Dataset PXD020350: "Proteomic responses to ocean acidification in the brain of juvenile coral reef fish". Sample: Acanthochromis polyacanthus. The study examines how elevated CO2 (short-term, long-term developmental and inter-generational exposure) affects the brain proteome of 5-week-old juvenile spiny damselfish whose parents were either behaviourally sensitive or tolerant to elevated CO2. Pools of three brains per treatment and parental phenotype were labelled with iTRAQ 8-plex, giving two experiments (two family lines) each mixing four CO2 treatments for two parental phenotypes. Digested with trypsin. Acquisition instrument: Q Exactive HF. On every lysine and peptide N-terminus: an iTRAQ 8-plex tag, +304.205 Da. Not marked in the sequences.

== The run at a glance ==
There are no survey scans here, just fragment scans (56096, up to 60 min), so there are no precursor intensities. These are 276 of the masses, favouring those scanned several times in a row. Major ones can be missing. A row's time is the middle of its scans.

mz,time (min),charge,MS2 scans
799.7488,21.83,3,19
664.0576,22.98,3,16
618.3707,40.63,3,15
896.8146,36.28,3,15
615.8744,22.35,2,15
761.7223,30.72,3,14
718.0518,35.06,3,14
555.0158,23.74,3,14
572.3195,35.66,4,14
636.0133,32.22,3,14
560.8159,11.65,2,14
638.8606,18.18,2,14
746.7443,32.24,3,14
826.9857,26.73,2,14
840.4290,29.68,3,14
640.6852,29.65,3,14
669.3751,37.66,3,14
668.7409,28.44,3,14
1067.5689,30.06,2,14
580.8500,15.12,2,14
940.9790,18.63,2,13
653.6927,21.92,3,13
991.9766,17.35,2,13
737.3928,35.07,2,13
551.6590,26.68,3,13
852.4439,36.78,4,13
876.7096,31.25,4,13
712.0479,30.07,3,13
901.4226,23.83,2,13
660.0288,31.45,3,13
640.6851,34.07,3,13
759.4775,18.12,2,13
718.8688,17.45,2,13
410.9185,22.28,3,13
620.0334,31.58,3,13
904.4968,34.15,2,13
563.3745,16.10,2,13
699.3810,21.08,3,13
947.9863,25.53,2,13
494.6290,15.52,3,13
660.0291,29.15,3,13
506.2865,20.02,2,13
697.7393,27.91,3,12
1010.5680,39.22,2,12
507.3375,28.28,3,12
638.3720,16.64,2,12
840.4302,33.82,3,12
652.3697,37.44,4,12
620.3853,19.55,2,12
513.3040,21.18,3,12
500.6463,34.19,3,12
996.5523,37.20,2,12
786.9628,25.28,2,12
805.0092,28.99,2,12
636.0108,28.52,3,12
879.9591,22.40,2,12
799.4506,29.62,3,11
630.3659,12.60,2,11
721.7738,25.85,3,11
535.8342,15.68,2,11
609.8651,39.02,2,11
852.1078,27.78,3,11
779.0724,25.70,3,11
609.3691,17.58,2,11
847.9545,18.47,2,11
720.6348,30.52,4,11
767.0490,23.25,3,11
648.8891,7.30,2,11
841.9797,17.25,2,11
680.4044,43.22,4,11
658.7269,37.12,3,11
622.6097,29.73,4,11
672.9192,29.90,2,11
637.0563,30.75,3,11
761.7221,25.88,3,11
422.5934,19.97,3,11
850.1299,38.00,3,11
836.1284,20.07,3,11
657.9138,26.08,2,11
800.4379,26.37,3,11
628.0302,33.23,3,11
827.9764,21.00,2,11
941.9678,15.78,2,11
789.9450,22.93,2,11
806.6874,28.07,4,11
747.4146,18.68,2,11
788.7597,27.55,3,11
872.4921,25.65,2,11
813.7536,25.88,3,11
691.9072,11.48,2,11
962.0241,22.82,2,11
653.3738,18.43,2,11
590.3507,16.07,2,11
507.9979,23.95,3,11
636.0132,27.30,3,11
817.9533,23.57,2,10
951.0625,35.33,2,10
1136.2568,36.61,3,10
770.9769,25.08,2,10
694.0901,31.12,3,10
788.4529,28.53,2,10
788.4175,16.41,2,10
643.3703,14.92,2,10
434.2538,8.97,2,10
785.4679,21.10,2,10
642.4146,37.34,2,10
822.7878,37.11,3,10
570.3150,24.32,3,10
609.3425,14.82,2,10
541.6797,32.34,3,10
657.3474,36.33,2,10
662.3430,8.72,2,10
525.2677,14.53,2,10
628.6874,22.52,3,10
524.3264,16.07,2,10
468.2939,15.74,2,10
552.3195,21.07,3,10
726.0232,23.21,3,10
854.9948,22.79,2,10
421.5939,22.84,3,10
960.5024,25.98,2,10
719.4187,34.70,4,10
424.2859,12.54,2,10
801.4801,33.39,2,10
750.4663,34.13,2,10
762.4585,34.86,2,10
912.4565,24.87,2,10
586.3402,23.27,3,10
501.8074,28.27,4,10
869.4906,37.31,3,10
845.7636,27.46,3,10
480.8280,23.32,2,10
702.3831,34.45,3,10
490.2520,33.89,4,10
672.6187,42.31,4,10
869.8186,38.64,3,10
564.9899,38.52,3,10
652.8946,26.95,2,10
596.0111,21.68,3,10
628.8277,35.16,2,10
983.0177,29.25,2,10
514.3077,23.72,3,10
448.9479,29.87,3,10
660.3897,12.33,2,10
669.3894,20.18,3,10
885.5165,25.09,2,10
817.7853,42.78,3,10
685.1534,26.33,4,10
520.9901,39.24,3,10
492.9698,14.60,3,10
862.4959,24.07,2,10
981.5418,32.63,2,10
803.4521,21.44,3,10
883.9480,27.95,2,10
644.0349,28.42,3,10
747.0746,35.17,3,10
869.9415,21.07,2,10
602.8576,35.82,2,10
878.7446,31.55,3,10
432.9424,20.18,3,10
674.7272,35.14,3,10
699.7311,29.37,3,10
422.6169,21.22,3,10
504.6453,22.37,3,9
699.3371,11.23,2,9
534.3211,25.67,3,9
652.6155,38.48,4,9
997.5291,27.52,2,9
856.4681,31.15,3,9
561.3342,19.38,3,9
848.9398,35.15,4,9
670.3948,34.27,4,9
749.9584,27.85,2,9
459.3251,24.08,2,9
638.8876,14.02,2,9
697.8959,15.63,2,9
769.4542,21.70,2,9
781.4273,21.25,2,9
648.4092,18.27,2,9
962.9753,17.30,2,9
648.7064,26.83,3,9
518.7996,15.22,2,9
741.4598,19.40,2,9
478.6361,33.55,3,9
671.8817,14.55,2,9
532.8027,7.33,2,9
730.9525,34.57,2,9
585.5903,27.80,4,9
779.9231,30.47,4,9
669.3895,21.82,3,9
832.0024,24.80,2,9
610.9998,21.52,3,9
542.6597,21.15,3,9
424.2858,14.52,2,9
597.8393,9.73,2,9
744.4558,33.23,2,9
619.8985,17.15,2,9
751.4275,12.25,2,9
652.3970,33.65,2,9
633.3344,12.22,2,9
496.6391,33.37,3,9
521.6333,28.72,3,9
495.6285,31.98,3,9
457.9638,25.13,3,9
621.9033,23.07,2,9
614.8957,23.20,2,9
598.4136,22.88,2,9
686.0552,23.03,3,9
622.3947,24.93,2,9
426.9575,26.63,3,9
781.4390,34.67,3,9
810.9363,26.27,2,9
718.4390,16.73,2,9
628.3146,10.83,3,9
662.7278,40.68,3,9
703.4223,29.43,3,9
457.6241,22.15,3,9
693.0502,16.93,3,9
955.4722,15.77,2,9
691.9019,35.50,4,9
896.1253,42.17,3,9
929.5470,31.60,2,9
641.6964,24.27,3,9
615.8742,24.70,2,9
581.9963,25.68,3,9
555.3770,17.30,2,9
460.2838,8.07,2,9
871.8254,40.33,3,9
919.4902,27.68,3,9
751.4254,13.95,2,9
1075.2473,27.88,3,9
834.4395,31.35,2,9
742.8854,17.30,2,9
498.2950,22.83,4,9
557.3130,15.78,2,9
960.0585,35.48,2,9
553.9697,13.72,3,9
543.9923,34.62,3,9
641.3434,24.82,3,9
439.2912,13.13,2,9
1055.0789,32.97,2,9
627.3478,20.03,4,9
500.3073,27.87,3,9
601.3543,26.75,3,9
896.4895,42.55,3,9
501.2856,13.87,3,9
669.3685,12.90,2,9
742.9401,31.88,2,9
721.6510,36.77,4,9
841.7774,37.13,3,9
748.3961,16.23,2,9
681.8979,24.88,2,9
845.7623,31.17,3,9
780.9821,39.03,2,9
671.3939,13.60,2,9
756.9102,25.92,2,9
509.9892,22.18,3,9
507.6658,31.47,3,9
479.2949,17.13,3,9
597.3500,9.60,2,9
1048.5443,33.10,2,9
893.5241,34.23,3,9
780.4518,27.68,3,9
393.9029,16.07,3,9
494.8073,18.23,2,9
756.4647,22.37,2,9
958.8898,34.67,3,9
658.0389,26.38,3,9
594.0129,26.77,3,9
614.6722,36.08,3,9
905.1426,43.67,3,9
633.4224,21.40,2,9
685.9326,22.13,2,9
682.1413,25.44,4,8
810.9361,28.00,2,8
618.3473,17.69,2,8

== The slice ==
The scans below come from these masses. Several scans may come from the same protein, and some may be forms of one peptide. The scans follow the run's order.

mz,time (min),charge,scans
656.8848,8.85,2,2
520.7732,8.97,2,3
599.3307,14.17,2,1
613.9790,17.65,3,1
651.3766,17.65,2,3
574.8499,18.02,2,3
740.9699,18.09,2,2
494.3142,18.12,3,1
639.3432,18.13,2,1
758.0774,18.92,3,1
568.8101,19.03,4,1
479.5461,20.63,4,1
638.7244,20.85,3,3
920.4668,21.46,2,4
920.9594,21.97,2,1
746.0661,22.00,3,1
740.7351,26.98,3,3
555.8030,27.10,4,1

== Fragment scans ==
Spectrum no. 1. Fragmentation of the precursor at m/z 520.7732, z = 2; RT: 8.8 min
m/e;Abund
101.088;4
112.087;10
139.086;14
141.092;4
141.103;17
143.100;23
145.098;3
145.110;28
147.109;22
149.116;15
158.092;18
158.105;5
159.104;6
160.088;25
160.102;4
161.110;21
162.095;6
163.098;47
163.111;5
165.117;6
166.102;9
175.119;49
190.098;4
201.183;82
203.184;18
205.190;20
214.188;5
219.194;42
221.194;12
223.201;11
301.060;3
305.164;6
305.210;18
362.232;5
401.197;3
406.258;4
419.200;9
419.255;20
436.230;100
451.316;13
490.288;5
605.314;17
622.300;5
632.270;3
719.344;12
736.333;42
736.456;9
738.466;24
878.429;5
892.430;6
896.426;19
Putative IDs:
1. NADGGFR, probability 0.80
2. something else, probability 0.20
From: Calcium-transporting ATPase (A0A3Q1GYX2), if the peptide is right
Labelled peaks:
112.087,imm(R-NH3)
158.092,y(1)-NH3
175.119,y(1)
305.164,y(2)-NH3
305.210,intact tag
419.200,y(4)-NH3
419.255,b(1)
436.230,y(4)
490.288,b(2)
605.314,b(3)
622.300,y(6)

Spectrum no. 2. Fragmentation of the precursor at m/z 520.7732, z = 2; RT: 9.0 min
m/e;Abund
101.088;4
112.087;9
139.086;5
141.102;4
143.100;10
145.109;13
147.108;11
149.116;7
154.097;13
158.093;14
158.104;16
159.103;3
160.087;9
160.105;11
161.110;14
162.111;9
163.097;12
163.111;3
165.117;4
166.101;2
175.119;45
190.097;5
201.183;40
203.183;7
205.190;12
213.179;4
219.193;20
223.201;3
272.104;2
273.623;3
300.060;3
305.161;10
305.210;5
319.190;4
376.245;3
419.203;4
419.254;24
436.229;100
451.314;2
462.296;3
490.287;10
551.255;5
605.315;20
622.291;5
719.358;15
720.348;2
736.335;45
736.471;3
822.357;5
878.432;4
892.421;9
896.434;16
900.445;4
Putative IDs:
1. NADGGFR, probability 0.98
From: Calcium-transporting ATPase (A0A3Q1GYX2)
Labelled peaks:
112.087,imm(R-NH3)
158.093,y(1)-NH3
175.119,y(1)
305.161,y(2)-NH3
305.210,intact tag
419.203,y(4)-NH3
419.254,b(1)
436.229,y(4)
462.296,a(2)
490.287,b(2)
551.255,y(5)
605.315,b(3)
622.291,y(6)
719.358,b(5)

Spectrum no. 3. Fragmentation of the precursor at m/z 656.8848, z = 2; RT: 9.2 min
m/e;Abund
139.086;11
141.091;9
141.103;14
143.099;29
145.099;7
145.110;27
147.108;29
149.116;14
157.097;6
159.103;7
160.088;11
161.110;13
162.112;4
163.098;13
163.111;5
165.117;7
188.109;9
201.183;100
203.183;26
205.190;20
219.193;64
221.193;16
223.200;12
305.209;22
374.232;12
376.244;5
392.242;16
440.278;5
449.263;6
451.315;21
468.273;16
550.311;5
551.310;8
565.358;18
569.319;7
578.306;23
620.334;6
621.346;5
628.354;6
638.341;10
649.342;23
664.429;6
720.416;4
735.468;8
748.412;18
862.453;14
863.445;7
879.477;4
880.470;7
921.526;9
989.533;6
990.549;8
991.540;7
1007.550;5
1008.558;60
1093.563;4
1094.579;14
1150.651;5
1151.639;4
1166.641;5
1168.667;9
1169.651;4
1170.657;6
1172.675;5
Putative IDs:
1. SGEAVNK, probability 0.99
From: Calcium-transporting ATPase (A0A3Q1GYX2)
Labelled peaks:
305.209,intact tag
392.242,b(1)
449.263,b(2)
451.315,y(1)
550.311,a(3)
565.358,y(2)
578.306,b(3)
621.346,a(4)
649.342,b(4)
664.429,y(3)
720.416,a(5)
735.468,y(4)
748.412,b(5)
862.453,b(6)
921.526,y(6)

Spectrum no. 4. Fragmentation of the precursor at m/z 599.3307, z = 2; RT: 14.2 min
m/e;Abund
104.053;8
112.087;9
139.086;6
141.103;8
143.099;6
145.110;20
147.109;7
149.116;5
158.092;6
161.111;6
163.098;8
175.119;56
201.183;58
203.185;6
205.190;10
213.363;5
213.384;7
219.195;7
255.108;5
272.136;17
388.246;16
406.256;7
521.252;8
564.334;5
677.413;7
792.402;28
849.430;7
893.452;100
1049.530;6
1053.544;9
Putative IDs:
1. TGTLTMNR, probability 0.95
From: Calcium-transporting ATPase (A0A3Q1GYX2)
Labelled peaks:
104.053,imm(M)
112.087,imm(R-NH3)
158.092,y(1)-NH3
175.119,y(1)
272.136,y(2)-NH3
406.256,b(1)
521.252,y(4)
564.334,b(3)
677.413,b(4)
792.402,y(7)

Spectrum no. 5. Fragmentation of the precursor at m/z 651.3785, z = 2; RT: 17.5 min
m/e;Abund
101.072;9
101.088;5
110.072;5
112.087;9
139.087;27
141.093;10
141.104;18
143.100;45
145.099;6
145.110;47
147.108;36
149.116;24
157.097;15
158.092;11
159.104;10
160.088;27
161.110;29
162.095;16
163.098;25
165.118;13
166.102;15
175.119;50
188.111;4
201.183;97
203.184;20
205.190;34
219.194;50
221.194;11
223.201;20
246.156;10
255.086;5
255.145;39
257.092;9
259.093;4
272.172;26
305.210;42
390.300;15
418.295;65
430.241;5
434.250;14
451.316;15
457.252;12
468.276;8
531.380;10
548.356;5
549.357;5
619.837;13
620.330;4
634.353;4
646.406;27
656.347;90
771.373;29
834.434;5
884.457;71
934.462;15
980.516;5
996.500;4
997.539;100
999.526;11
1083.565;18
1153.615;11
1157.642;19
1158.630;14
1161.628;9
Putative IDs:
1. ILDAQGQPR, probability 0.99
From: Calcium-transporting ATPase (A0A3Q1GYX2)
Labelled peaks:
101.072,imm(Q)
112.087,imm(R-NH3)
158.092,y(1)-NH3
175.119,y(1)
255.145,y(2)-NH3
272.172,y(2)
305.210,intact tag
390.300,a(1)
418.295,b(1)
457.252,y(4)
531.380,b(2)
646.406,b(3)
656.347,y(6)
771.373,y(7)
884.457,y(8)

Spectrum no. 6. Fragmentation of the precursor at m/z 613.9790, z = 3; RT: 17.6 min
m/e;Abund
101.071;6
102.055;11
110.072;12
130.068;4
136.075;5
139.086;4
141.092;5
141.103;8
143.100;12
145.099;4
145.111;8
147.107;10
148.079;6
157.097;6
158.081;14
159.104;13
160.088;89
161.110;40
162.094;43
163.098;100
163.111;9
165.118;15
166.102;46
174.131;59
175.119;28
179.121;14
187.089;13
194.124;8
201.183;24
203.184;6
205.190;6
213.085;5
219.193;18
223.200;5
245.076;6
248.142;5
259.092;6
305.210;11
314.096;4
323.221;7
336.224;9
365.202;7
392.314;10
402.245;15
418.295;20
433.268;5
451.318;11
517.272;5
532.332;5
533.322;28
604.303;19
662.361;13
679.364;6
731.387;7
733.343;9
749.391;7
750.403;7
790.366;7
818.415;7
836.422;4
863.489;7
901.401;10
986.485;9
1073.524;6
Putative IDs:
1. IDESSLTGESDQVR, probability 0.99
From: Calcium-transporting ATPase (A0A3Q1GYX2)
Labelled peaks:
101.071,imm(Q)
102.055,imm(E)
175.119,y(1)
305.210,intact tag
402.245,y(3)
418.295,b(1)
517.272,y(4)
533.322,b(2)
604.303,y(5)
662.361,b(3)
731.387,b(4)-H2O
733.343,y(6)
749.391,b(4)
790.366,y(7)
818.415,b(5)-H2O
836.422,b(5)
986.485,y(9)-H2O
1073.524,y(10)-H2O

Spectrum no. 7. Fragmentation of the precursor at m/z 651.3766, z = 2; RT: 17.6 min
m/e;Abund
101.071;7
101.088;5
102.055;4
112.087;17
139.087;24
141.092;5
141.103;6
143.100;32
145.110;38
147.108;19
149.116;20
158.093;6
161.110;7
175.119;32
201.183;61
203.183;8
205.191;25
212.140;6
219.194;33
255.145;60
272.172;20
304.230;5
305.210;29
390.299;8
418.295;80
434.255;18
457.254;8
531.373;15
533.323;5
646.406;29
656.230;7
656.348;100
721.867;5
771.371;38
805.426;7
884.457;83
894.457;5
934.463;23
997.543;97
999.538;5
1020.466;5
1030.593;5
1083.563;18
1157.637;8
Same precursor as scan 5 and at about the same time. Recurring here: that scan's b(2), b(3), y(1), y(2), y(4), y(6), y(7) and y(8).
Putative IDs:
1. ILDAQGQPR, probability 0.99
From: Calcium-transporting ATPase (A0A3Q1GYX2)
Labelled peaks:
101.071,imm(Q)
112.087,imm(R-NH3)
158.093,y(1)-NH3
175.119,y(1)
255.145,y(2)-NH3
272.172,y(2)
305.210,intact tag
390.299,a(1)
418.295,b(1)
457.254,y(4)
531.373,b(2)
646.406,b(3)
656.348,y(6)
771.371,y(7)
884.457,y(8)
1030.593,b(7)

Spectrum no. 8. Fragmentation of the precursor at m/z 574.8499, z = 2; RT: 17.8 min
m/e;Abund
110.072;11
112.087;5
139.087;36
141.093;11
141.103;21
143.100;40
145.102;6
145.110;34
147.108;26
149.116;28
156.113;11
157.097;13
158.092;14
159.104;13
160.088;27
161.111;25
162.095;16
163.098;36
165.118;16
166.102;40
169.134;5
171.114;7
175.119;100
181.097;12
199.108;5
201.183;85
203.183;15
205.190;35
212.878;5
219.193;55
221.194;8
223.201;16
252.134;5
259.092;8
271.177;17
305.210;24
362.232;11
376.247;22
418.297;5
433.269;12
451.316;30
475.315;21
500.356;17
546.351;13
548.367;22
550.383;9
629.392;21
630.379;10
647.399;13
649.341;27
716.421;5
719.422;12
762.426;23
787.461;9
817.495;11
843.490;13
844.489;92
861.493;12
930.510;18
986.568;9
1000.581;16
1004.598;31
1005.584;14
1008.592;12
Putative IDs:
1. GASEIVLR, probability 0.99
From: Calcium-transporting ATPase (A0A3Q1GYX2)
Labelled peaks:
112.087,imm(R-NH3)
158.092,y(1)-NH3
175.119,y(1)
271.177,y(2)-NH3
305.210,intact tag
362.232,b(1)
433.269,b(2)
500.356,y(4)
629.392,y(5)
649.341,b(4)
716.421,y(6)
762.426,b(5)
787.461,y(7)
843.490,b(6)-H2O
861.493,b(6)

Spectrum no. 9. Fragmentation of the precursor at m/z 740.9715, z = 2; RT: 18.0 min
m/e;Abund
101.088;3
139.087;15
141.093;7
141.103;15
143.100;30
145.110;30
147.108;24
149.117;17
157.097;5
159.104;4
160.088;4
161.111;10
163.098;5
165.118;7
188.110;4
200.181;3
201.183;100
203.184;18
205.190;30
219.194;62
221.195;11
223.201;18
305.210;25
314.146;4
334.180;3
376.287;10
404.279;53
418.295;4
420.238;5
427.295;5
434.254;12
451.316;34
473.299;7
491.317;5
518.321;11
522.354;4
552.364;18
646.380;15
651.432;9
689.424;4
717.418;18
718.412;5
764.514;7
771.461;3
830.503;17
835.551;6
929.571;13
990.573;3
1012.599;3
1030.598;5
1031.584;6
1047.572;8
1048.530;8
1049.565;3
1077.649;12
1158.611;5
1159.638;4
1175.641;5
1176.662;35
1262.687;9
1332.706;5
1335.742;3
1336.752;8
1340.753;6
Putative IDs:
1. VNQALVTK, probability 0.99
From: Calcium-transporting ATPase (A0A3Q1GYX2)
Labelled peaks:
305.210,intact tag
314.146,internal NQA
376.287,a(1)
404.279,b(1)
451.316,y(1)
473.299,y(6)-H2O++
518.321,b(2)
552.364,y(2)
646.380,b(3)
651.432,y(3)
689.424,a(4)
717.418,b(4)
764.514,y(4)
830.503,b(5)
835.551,y(5)
929.571,b(6)
1012.599,b(7)-H2O
1077.649,y(7)

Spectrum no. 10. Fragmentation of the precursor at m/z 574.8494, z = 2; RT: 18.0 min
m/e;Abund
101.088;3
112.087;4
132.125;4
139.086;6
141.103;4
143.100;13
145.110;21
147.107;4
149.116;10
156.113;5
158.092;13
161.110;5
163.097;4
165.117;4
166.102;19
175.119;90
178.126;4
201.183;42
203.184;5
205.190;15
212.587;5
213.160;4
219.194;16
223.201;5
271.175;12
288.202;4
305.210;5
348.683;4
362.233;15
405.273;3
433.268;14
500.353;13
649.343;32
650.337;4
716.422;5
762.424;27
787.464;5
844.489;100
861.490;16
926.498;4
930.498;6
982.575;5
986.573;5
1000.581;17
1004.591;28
Same precursor as scan 8 and at about the same time. Recurring here: that scan's b(2), b(4), b(5), b(6), y(1), y(4), y(6) and y(7).
Putative IDs:
1. GASEIVLR, probability 0.99
From: Calcium-transporting ATPase (A0A3Q1GYX2)
Labelled peaks:
112.087,imm(R-NH3)
158.092,y(1)-NH3
175.119,y(1)
271.175,y(2)-NH3
288.202,y(2)
305.210,intact tag
362.233,b(1)
405.273,a(2)
433.268,b(2)
500.353,y(4)
649.343,b(4)
716.422,y(6)
762.424,b(5)
787.464,y(7)
861.490,b(6)

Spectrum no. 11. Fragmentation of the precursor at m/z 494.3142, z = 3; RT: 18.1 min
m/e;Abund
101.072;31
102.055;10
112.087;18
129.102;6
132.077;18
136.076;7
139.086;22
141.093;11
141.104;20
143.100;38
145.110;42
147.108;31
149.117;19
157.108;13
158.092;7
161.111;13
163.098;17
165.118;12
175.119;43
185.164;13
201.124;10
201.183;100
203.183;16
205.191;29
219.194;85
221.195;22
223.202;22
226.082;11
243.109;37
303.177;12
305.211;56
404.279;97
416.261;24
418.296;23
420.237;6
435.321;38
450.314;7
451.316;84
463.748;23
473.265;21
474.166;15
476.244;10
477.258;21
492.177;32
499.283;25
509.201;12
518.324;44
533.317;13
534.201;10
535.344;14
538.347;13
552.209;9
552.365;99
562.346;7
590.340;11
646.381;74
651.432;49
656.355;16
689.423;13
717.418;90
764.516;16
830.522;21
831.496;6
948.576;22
The same neutral mass as scan 9, in a different charge state and at about the same time. The peaks in common include scan 9's b(1), b(2), b(3), b(4), y(1), y(2), y(3) and y(4).
Putative IDs:
1. VNQALVTK, probability 0.99
From: Calcium-transporting ATPase (A0A3Q1GYX2)
Labelled peaks:
101.072,imm(Q)
305.211,intact tag
404.279,b(1)
451.316,y(1)
518.324,b(2)
552.365,y(2)
646.381,b(3)
651.432,y(3)
689.423,a(4)
717.418,b(4)
764.516,y(4)

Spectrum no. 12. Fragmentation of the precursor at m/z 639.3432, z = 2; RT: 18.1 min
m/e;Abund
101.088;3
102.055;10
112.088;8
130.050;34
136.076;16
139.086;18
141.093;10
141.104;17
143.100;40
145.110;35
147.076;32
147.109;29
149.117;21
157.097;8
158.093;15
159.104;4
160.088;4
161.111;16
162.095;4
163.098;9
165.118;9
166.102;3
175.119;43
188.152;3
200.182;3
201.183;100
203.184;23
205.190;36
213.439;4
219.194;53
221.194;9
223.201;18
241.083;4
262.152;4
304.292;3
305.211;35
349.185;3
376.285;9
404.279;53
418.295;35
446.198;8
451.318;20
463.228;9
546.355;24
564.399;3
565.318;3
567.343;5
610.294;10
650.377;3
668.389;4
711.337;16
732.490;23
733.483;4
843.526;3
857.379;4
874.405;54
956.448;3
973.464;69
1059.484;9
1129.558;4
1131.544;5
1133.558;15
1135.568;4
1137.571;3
Putative IDs:
1. VYTFNSSR, probability 0.99
From: Calcium-transporting ATPase (A0A3Q1GYX2)
Labelled peaks:
112.088,imm(R-NH3)
136.076,imm(Y)
158.093,y(1)-NH3
175.119,y(1)
262.152,y(2)
305.211,intact tag
349.185,y(3)
376.285,a(1)
404.279,b(1)
446.198,y(4)-NH3
463.228,y(4)
567.343,b(2)
610.294,y(5)
650.377,b(3)-H2O
668.389,b(3)
711.337,y(6)
857.379,y(7)-NH3
874.405,y(7)

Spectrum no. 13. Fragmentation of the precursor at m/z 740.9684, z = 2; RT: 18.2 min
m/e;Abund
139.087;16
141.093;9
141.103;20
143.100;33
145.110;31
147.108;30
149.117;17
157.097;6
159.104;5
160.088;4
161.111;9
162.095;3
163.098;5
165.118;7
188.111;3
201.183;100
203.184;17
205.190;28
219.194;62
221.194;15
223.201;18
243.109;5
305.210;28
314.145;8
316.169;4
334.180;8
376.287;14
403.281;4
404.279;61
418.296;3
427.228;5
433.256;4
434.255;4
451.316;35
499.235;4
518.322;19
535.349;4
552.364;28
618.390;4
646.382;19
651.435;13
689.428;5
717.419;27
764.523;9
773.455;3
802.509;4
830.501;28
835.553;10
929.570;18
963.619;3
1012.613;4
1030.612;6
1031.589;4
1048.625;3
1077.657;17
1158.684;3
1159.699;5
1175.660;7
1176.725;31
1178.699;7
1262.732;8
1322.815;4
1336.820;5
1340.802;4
Same neutral mass as scan 11, in a different charge state and at about the same time. Shared peaks include that scan's b(1), b(2), b(3), b(4), y(1), y(2), y(3) and y(4).
Putative IDs:
1. VNQALVTK, probability 0.99
From: Calcium-transporting ATPase (A0A3Q1GYX2)
Labelled peaks:
305.210,intact tag
314.145,internal NQA
376.287,a(1)
404.279,b(1)
427.228,internal NQAL
451.316,y(1)
518.322,b(2)
552.364,y(2)
618.390,a(3)
646.382,b(3)
651.435,y(3)
717.419,b(4)
764.523,y(4)
802.509,a(5)
830.501,b(5)
835.553,y(5)
929.570,b(6)
963.619,y(6)
1012.613,b(7)-H2O
1030.612,b(7)
1077.657,y(7)

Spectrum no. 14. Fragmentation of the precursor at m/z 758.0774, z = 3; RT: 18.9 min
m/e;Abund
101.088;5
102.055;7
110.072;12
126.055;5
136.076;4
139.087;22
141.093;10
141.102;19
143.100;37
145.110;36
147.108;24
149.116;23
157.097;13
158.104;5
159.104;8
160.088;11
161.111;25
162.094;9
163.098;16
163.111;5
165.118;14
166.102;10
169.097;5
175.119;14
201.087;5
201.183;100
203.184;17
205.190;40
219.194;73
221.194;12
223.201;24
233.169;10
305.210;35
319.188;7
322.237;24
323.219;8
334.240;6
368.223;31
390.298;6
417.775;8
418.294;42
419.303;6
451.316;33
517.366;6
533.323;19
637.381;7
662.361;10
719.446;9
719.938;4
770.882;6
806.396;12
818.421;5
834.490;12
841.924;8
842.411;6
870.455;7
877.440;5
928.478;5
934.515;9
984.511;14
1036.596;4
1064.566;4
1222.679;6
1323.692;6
Against scan 6, the neutral mass is about 432.30 Da heavier. The peaks in common include scan 6's b(1), b(2) and b(3). Moved by the same mass: scan 6's y(5) to 1036.596 (y(6) here), y(7) to 1222.679 (y(8) here).
Putative IDs:
1. IDESSLTGESDQVRK, probability 0.90
From: Calcium-transporting ATPase (A0A3Q1GYX2)
Labelled peaks:
102.055,imm(E)
305.210,intact tag
390.298,a(1)
417.775,y(4)++
418.294,b(1)
451.316,y(1)
533.323,b(2)
662.361,b(3)
818.421,b(5)-H2O
870.455,y(13)++
1036.596,y(6)
1222.679,y(8)
1323.692,y(9)

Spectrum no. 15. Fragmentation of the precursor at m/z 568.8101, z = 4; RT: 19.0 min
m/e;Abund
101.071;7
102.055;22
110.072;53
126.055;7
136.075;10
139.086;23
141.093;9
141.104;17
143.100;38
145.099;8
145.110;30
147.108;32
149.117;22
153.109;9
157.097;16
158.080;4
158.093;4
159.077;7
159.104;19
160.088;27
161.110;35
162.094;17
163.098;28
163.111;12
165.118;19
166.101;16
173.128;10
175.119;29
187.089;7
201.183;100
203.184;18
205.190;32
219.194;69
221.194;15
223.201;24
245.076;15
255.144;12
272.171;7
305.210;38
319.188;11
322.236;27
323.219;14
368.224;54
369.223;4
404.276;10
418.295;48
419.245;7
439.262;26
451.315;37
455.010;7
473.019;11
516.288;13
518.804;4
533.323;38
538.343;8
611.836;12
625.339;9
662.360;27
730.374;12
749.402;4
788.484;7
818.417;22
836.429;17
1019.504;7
The same neutral mass as scan 14, at another charge and at about the same time. Shared peaks include scan 14's b(1), b(2), b(3) and y(1).
Putative IDs:
1. IDESSLTGESDQVRK, probability 0.99
From: Calcium-transporting ATPase (A0A3Q1GYX2)
Labelled peaks:
101.071,imm(Q)
102.055,imm(E)
305.210,intact tag
418.295,b(1)
451.315,y(1)
518.804,y(6)++
533.323,b(2)
611.836,y(8)++
662.360,b(3)
749.402,b(4)
818.417,b(5)-H2O
836.429,b(5)

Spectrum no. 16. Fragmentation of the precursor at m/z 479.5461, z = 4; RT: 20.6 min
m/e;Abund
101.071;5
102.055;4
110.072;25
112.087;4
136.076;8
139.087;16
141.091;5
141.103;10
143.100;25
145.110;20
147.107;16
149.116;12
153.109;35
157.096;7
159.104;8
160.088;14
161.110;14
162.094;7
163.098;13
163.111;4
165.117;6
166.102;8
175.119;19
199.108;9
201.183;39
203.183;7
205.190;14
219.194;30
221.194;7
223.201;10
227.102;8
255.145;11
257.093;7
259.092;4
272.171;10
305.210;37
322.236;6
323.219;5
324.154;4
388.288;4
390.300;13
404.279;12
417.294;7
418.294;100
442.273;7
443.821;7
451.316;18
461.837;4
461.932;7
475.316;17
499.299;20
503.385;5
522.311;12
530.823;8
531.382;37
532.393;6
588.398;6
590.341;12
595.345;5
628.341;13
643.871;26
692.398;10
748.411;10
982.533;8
Putative IDs:
1. ILPPEKEGGLPR selected as M+1, probability 0.99
From: Calcium-transporting ATPase (A0A3Q1GYX2)
Labelled peaks:
102.055,imm(E)
112.087,imm(R-NH3)
175.119,y(1)
255.145,y(2)-NH3
272.171,y(2)
305.210,intact tag
324.154,internal PPE
390.300,a(1)
418.294,b(1)
442.273,y(4)
461.932,y(10)+++
499.299,y(5)
503.385,a(2)
522.311,y(7)-NH3++
530.823,y(7)++
531.382,b(2)
595.345,y(8)++
628.341,y(6)
643.871,y(9)++
692.398,y(10)++
748.411,internal EKEG

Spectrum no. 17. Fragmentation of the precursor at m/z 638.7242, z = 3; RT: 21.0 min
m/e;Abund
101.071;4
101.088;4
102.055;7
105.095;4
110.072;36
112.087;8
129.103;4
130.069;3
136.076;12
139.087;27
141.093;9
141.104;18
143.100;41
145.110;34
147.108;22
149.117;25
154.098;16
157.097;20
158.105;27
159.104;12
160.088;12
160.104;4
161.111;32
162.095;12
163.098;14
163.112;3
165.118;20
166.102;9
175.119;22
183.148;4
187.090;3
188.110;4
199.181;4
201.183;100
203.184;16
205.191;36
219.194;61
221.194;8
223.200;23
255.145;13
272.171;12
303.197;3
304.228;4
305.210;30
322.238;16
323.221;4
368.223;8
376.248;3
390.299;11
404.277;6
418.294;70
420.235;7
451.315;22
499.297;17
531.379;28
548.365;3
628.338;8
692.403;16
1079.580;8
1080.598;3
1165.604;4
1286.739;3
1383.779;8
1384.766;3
Putative IDs:
1. ILPPEKEGGLPR, probability 0.99
From: Calcium-transporting ATPase (A0A3Q1GYX2)
Labelled peaks:
102.055,imm(E)
112.087,imm(R-NH3)
175.119,y(1)
255.145,y(2)-NH3
272.171,y(2)
305.210,intact tag
368.223,y(3)-NH3
390.299,a(1)
418.294,b(1)
499.297,y(5)
531.379,b(2)
628.338,y(6)
692.403,y(10)++
1286.739,y(9)
1383.779,y(10)

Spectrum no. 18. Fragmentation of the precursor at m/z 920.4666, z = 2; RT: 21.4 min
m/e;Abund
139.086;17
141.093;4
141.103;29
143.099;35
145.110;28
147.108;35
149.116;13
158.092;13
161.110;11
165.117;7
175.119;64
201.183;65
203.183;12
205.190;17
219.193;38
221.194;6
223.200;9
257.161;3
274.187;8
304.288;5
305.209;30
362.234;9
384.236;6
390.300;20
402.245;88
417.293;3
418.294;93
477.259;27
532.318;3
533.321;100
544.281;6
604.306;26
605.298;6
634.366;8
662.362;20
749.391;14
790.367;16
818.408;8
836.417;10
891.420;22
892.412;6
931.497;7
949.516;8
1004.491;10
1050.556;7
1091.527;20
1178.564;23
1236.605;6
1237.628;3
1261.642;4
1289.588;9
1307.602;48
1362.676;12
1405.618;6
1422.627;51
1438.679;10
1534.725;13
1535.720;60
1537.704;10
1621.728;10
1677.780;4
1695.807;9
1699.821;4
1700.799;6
Same neutral mass as scan 6, at another charge, but 4 min later. The peaks in common include scan 6's b(2), b(3), b(4), b(5), y(1), y(3), y(5) and y(7).
Putative IDs:
1. IDESSLTGESDQVR, probability 0.99
From: Calcium-transporting ATPase (A0A3Q1GYX2)
Labelled peaks:
158.092,y(1)-NH3
175.119,y(1)
257.161,y(2)-NH3
274.187,y(2)
305.209,intact tag
384.236,y(3)-H2O
390.300,a(1)
402.245,y(3)
418.294,b(1)
533.321,b(2)
604.306,y(5)
634.366,a(3)
662.362,b(3)
749.391,b(4)
790.367,y(7)
818.408,b(5)-H2O
836.417,b(5)
891.420,y(8)
931.497,b(6)-H2O
949.516,b(6)
1004.491,y(9)
1050.556,b(7)
1091.527,y(10)
1178.564,y(11)
1236.605,b(9)
1289.588,y(12)-H2O
1307.602,y(12)
1405.618,y(13)-NH3
1422.627,y(13)
1438.679,b(11)

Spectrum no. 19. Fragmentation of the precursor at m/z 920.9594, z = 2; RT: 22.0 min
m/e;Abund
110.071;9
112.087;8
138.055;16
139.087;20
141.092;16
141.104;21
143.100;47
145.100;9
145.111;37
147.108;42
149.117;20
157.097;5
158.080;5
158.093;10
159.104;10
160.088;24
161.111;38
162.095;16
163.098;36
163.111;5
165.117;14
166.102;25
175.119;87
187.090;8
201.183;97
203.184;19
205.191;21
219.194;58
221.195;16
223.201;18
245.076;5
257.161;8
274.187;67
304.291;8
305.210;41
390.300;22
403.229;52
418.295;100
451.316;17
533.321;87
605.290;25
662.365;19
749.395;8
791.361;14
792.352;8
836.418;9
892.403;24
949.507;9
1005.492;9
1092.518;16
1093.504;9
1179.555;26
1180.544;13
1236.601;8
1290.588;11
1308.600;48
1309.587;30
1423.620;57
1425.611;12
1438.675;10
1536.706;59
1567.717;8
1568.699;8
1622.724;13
Relative to scan 18, the neutral mass is about 0.99 Da heavier. Shared peaks include that scan's b(2), b(3), b(4), b(5), b(6), b(11), y(1) and y(2). Shifted by that mass: that scan's y(3) to 403.229, y(5) to 605.290, y(7) to 791.361, y(8) to 892.403, y(9) to 1005.492.
Putative IDs:
1. IDESSLTGESDQ(+0.98)VR, probability 0.99
From: Calcium-transporting ATPase (A0A3Q1GYX2)
Labelled peaks:
112.087,imm(R-NH3)
158.093,y(1)-NH3
175.119,y(1)
245.076,internal DE
257.161,y(2)-NH3
274.187,y(2)
305.210,intact tag
390.300,a(1)
403.229,y(3)
418.295,b(1)
533.321,b(2)
605.290,y(5)
662.365,b(3)
749.395,b(4)
791.361,y(7)
836.418,b(5)
892.403,y(8)
949.507,b(6)
1005.492,y(9)
1092.518,y(10)
1179.555,y(11)
1290.588,y(12)-H2O
1308.600,y(12)
1423.620,y(13)
1438.675,b(11)
1567.717,b(12)

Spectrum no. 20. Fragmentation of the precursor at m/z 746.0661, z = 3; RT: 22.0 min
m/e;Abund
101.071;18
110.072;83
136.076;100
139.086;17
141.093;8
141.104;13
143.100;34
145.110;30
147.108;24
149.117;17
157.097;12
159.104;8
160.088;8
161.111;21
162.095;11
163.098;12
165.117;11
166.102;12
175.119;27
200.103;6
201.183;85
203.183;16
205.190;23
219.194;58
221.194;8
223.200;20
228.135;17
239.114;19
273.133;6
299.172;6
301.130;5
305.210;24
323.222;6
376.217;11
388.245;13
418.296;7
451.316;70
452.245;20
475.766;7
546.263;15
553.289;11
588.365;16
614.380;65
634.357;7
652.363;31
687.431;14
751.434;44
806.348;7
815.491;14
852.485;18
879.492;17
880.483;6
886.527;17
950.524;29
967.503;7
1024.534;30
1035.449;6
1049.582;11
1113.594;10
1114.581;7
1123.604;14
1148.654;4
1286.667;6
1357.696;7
Putative IDs:
1. M(+15.99)TVVQAYVGDTHYK, probability 0.99
From: Calcium-transporting ATPase (A0A3Q1GYX2)
Labelled peaks:
101.071,imm(Q)
110.072,imm(H)
136.076,imm(Y)
157.097,internal VG
200.103,internal QA
228.135,internal VQ
239.114,internal TH
273.133,internal HY-CO
299.172,internal VQA
301.130,internal HY
305.210,intact tag
376.217,y(3)++
451.316,y(1)
452.245,b(1)
553.289,b(2)
588.365,b(3)-CH4SO
614.380,y(2)
634.357,b(3)-H2O
652.363,b(3)
687.431,b(4)-CH4SO
751.434,b(4)
815.491,b(5)-CH4SO
852.485,y(4)
879.492,b(5)
886.527,b(6)-CH4SO
950.524,b(6)
967.503,y(5)
1024.534,y(6)
1113.594,b(7)
1123.604,y(7)
1148.654,b(8)-CH4SO
1286.667,y(8)
1357.696,y(9)

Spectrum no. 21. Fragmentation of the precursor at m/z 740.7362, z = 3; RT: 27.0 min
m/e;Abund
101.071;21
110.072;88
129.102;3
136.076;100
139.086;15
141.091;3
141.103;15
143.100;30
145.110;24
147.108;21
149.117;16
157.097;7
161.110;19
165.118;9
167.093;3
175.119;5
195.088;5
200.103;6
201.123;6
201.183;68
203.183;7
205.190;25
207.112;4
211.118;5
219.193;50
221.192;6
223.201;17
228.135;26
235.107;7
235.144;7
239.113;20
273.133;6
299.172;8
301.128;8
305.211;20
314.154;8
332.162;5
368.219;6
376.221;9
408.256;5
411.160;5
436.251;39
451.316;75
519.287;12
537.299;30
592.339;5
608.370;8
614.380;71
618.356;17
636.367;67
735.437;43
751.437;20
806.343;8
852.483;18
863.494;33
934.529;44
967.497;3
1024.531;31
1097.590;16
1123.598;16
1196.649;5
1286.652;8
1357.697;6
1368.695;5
Against scan 20, the neutral mass is about 15.99 Da lighter. Shared peaks include that scan's y(2), y(3)++, y(4), y(5), y(6), y(7), y(8) and y(9). Moved by the same mass: scan 20's b(1) to 436.251, b(2) to 537.299, b(3) to 636.367, b(4) to 735.437, b(5) to 863.494.
Putative IDs:
1. MTVVQAYVGDTHYK, probability 0.99
From: Calcium-transporting ATPase (A0A3Q1GYX2)
Labelled peaks:
101.071,imm(Q)
110.072,imm(H)
129.102,internal VG-CO
136.076,imm(Y)
157.097,internal VG
200.103,internal QA
201.123,internal TV
207.112,internal AY-CO
211.118,internal TH-CO
228.135,internal VQ
235.107,internal AY
239.113,internal TH
273.133,internal HY-CO
299.172,internal VQA
301.128,internal HY
305.211,intact tag
376.221,y(3)++
408.256,a(1)
411.160,internal GDTH
436.251,b(1)
451.316,y(1)
519.287,b(2)-H2O
537.299,b(2)
608.370,a(3)
614.380,y(2)
618.356,b(3)-H2O
636.367,b(3)
735.437,b(4)
751.437,y(3)
852.483,y(4)
863.494,b(5)
934.529,b(6)
967.497,y(5)
1024.531,y(6)
1097.590,b(7)
1123.598,y(7)
1196.649,b(8)
1286.652,y(8)
1357.697,y(9)
1368.695,b(10)

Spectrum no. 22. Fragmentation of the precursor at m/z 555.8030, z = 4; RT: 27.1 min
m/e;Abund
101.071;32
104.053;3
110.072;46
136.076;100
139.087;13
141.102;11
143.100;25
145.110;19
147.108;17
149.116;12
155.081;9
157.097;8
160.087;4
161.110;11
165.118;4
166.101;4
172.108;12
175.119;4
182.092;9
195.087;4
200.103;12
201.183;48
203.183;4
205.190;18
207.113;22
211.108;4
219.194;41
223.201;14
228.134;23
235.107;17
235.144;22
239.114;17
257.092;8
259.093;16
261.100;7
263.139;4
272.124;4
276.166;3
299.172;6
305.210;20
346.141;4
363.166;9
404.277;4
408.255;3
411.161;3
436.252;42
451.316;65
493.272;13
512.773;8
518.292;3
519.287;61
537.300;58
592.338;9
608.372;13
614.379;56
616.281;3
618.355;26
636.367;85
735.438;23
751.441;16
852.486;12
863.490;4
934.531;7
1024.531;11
Same neutral mass as scan 21, at another charge and at about the same time. Shared peaks include scan 21's b(4), b(5), b(6), y(1), y(2), y(3), y(4) and y(6).
Putative IDs:
1. MTVVQAYVGDTHYK, probability 0.99
From: Calcium-transporting ATPase (A0A3Q1GYX2)
Labelled peaks:
101.071,imm(Q)
104.053,imm(M)
110.072,imm(H)
136.076,imm(Y)
157.097,internal VG
172.108,internal QA-CO
200.103,internal QA
207.113,internal AY-CO
228.134,internal VQ
235.107,internal AY
235.144,internal YV-CO
239.114,internal TH
263.139,internal YV
272.124,internal VGD
299.172,internal VQA
305.210,intact tag
363.166,internal QAY
408.255,a(1)
411.161,internal GDTH
436.252,b(1)
451.316,y(1)
512.773,y(6)++
519.287,b(2)-H2O
537.300,b(2)
608.372,a(3)
614.379,y(2)
618.355,b(3)-H2O
636.367,b(3)
735.438,b(4)
751.441,y(3)
852.486,y(4)
863.490,b(5)
934.531,b(6)
1024.531,y(6)

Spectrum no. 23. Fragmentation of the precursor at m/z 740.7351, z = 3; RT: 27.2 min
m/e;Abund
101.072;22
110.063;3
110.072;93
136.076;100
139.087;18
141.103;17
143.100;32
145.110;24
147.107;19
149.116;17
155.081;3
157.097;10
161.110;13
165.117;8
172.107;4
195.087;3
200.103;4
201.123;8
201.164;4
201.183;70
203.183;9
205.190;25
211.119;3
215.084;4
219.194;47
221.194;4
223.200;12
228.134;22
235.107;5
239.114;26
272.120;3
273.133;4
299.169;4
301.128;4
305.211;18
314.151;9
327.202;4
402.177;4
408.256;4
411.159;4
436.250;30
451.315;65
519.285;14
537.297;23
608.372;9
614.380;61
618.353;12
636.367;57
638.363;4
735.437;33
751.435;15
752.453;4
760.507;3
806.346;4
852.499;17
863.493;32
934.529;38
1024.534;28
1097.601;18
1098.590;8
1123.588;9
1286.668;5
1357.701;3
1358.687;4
The same neutral mass as scan 22, at another charge and at about the same time. Recurring here: that scan's b(4), b(5), b(6), y(1), y(2), y(3), y(4) and y(6).
Putative IDs:
1. MTVVQAYVGDTHYK, probability 0.99
From: Calcium-transporting ATPase (A0A3Q1GYX2)
Labelled peaks:
101.072,imm(Q)
110.072,imm(H)
136.076,imm(Y)
157.097,internal VG
172.107,internal QA-CO
200.103,internal QA
201.123,internal TV
211.119,internal TH-CO
228.134,internal VQ
235.107,internal AY
239.114,internal TH
273.133,internal HY-CO
299.169,internal VQA
301.128,internal HY
305.211,intact tag
327.202,internal VVQ
402.177,internal THY
408.256,a(1)
411.159,internal GDTH
436.250,b(1)
451.315,y(1)
519.285,b(2)-H2O
537.297,b(2)
608.372,a(3)
614.380,y(2)
618.353,b(3)-H2O
636.367,b(3)
735.437,b(4)
751.435,y(3)
852.499,y(4)
863.493,b(5)
934.529,b(6)
1024.534,y(6)
1097.601,b(7)
1123.588,y(7)
1286.668,y(8)
1357.701,y(9)

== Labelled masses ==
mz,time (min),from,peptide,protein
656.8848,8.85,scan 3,SGEAVNK,Calcium-transporting ATPase (A0A3Q1GYX2)
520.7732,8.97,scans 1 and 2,NADGGFR,Calcium-transporting ATPase (A0A3Q1GYX2)
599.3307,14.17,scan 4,TGTLTMNR,Calcium-transporting ATPase (A0A3Q1GYX2)
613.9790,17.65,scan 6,IDESSLTGESDQVR,Calcium-transporting ATPase (A0A3Q1GYX2)
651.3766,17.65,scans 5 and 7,ILDAQGQPR,Calcium-transporting ATPase (A0A3Q1GYX2)
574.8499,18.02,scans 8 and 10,GASEIVLR,Calcium-transporting ATPase (A0A3Q1GYX2)
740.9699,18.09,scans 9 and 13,VNQALVTK,Calcium-transporting ATPase (A0A3Q1GYX2)
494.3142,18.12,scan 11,VNQALVTK,Calcium-transporting ATPase (A0A3Q1GYX2)
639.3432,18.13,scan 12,VYTFNSSR,Calcium-transporting ATPase (A0A3Q1GYX2)
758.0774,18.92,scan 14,IDESSLTGESDQVRK,Calcium-transporting ATPase (A0A3Q1GYX2)
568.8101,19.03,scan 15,IDESSLTGESDQVRK,Calcium-transporting ATPase (A0A3Q1GYX2)
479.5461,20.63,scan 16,ILPPEKEGGLPR selected as M+1,Calcium-transporting ATPase (A0A3Q1GYX2)
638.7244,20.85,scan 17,ILPPEKEGGLPR,Calcium-transporting ATPase (A0A3Q1GYX2)
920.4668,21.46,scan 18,IDESSLTGESDQVR,Calcium-transporting ATPase (A0A3Q1GYX2)
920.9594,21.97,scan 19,IDESSLTGESDQ(+0.98)VR,Calcium-transporting ATPase (A0A3Q1GYX2)
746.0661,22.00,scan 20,M(+15.99)TVVQAYVGDTHYK,Calcium-transporting ATPase (A0A3Q1GYX2)
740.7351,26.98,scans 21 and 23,MTVVQAYVGDTHYK,Calcium-transporting ATPase (A0A3Q1GYX2)
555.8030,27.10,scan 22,MTVVQAYVGDTHYK,Calcium-transporting ATPase (A0A3Q1GYX2)

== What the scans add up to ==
- Scans 2, 3, 4, 5, 6, 7, 8, 9, 10, 11, 12, 13, 14, 15, 16, 17, 18, 19, 20, 21, 22 and 23: 11 peptides of Calcium-transporting ATPase (A0A3Q1GYX2). These scans cover residues 38-44, 235-249, 347-354, 475-496, 526-537, 573-580, 589-595, 600-607 and 612-620 of its 1196 residues. Scan 1 may belong here too.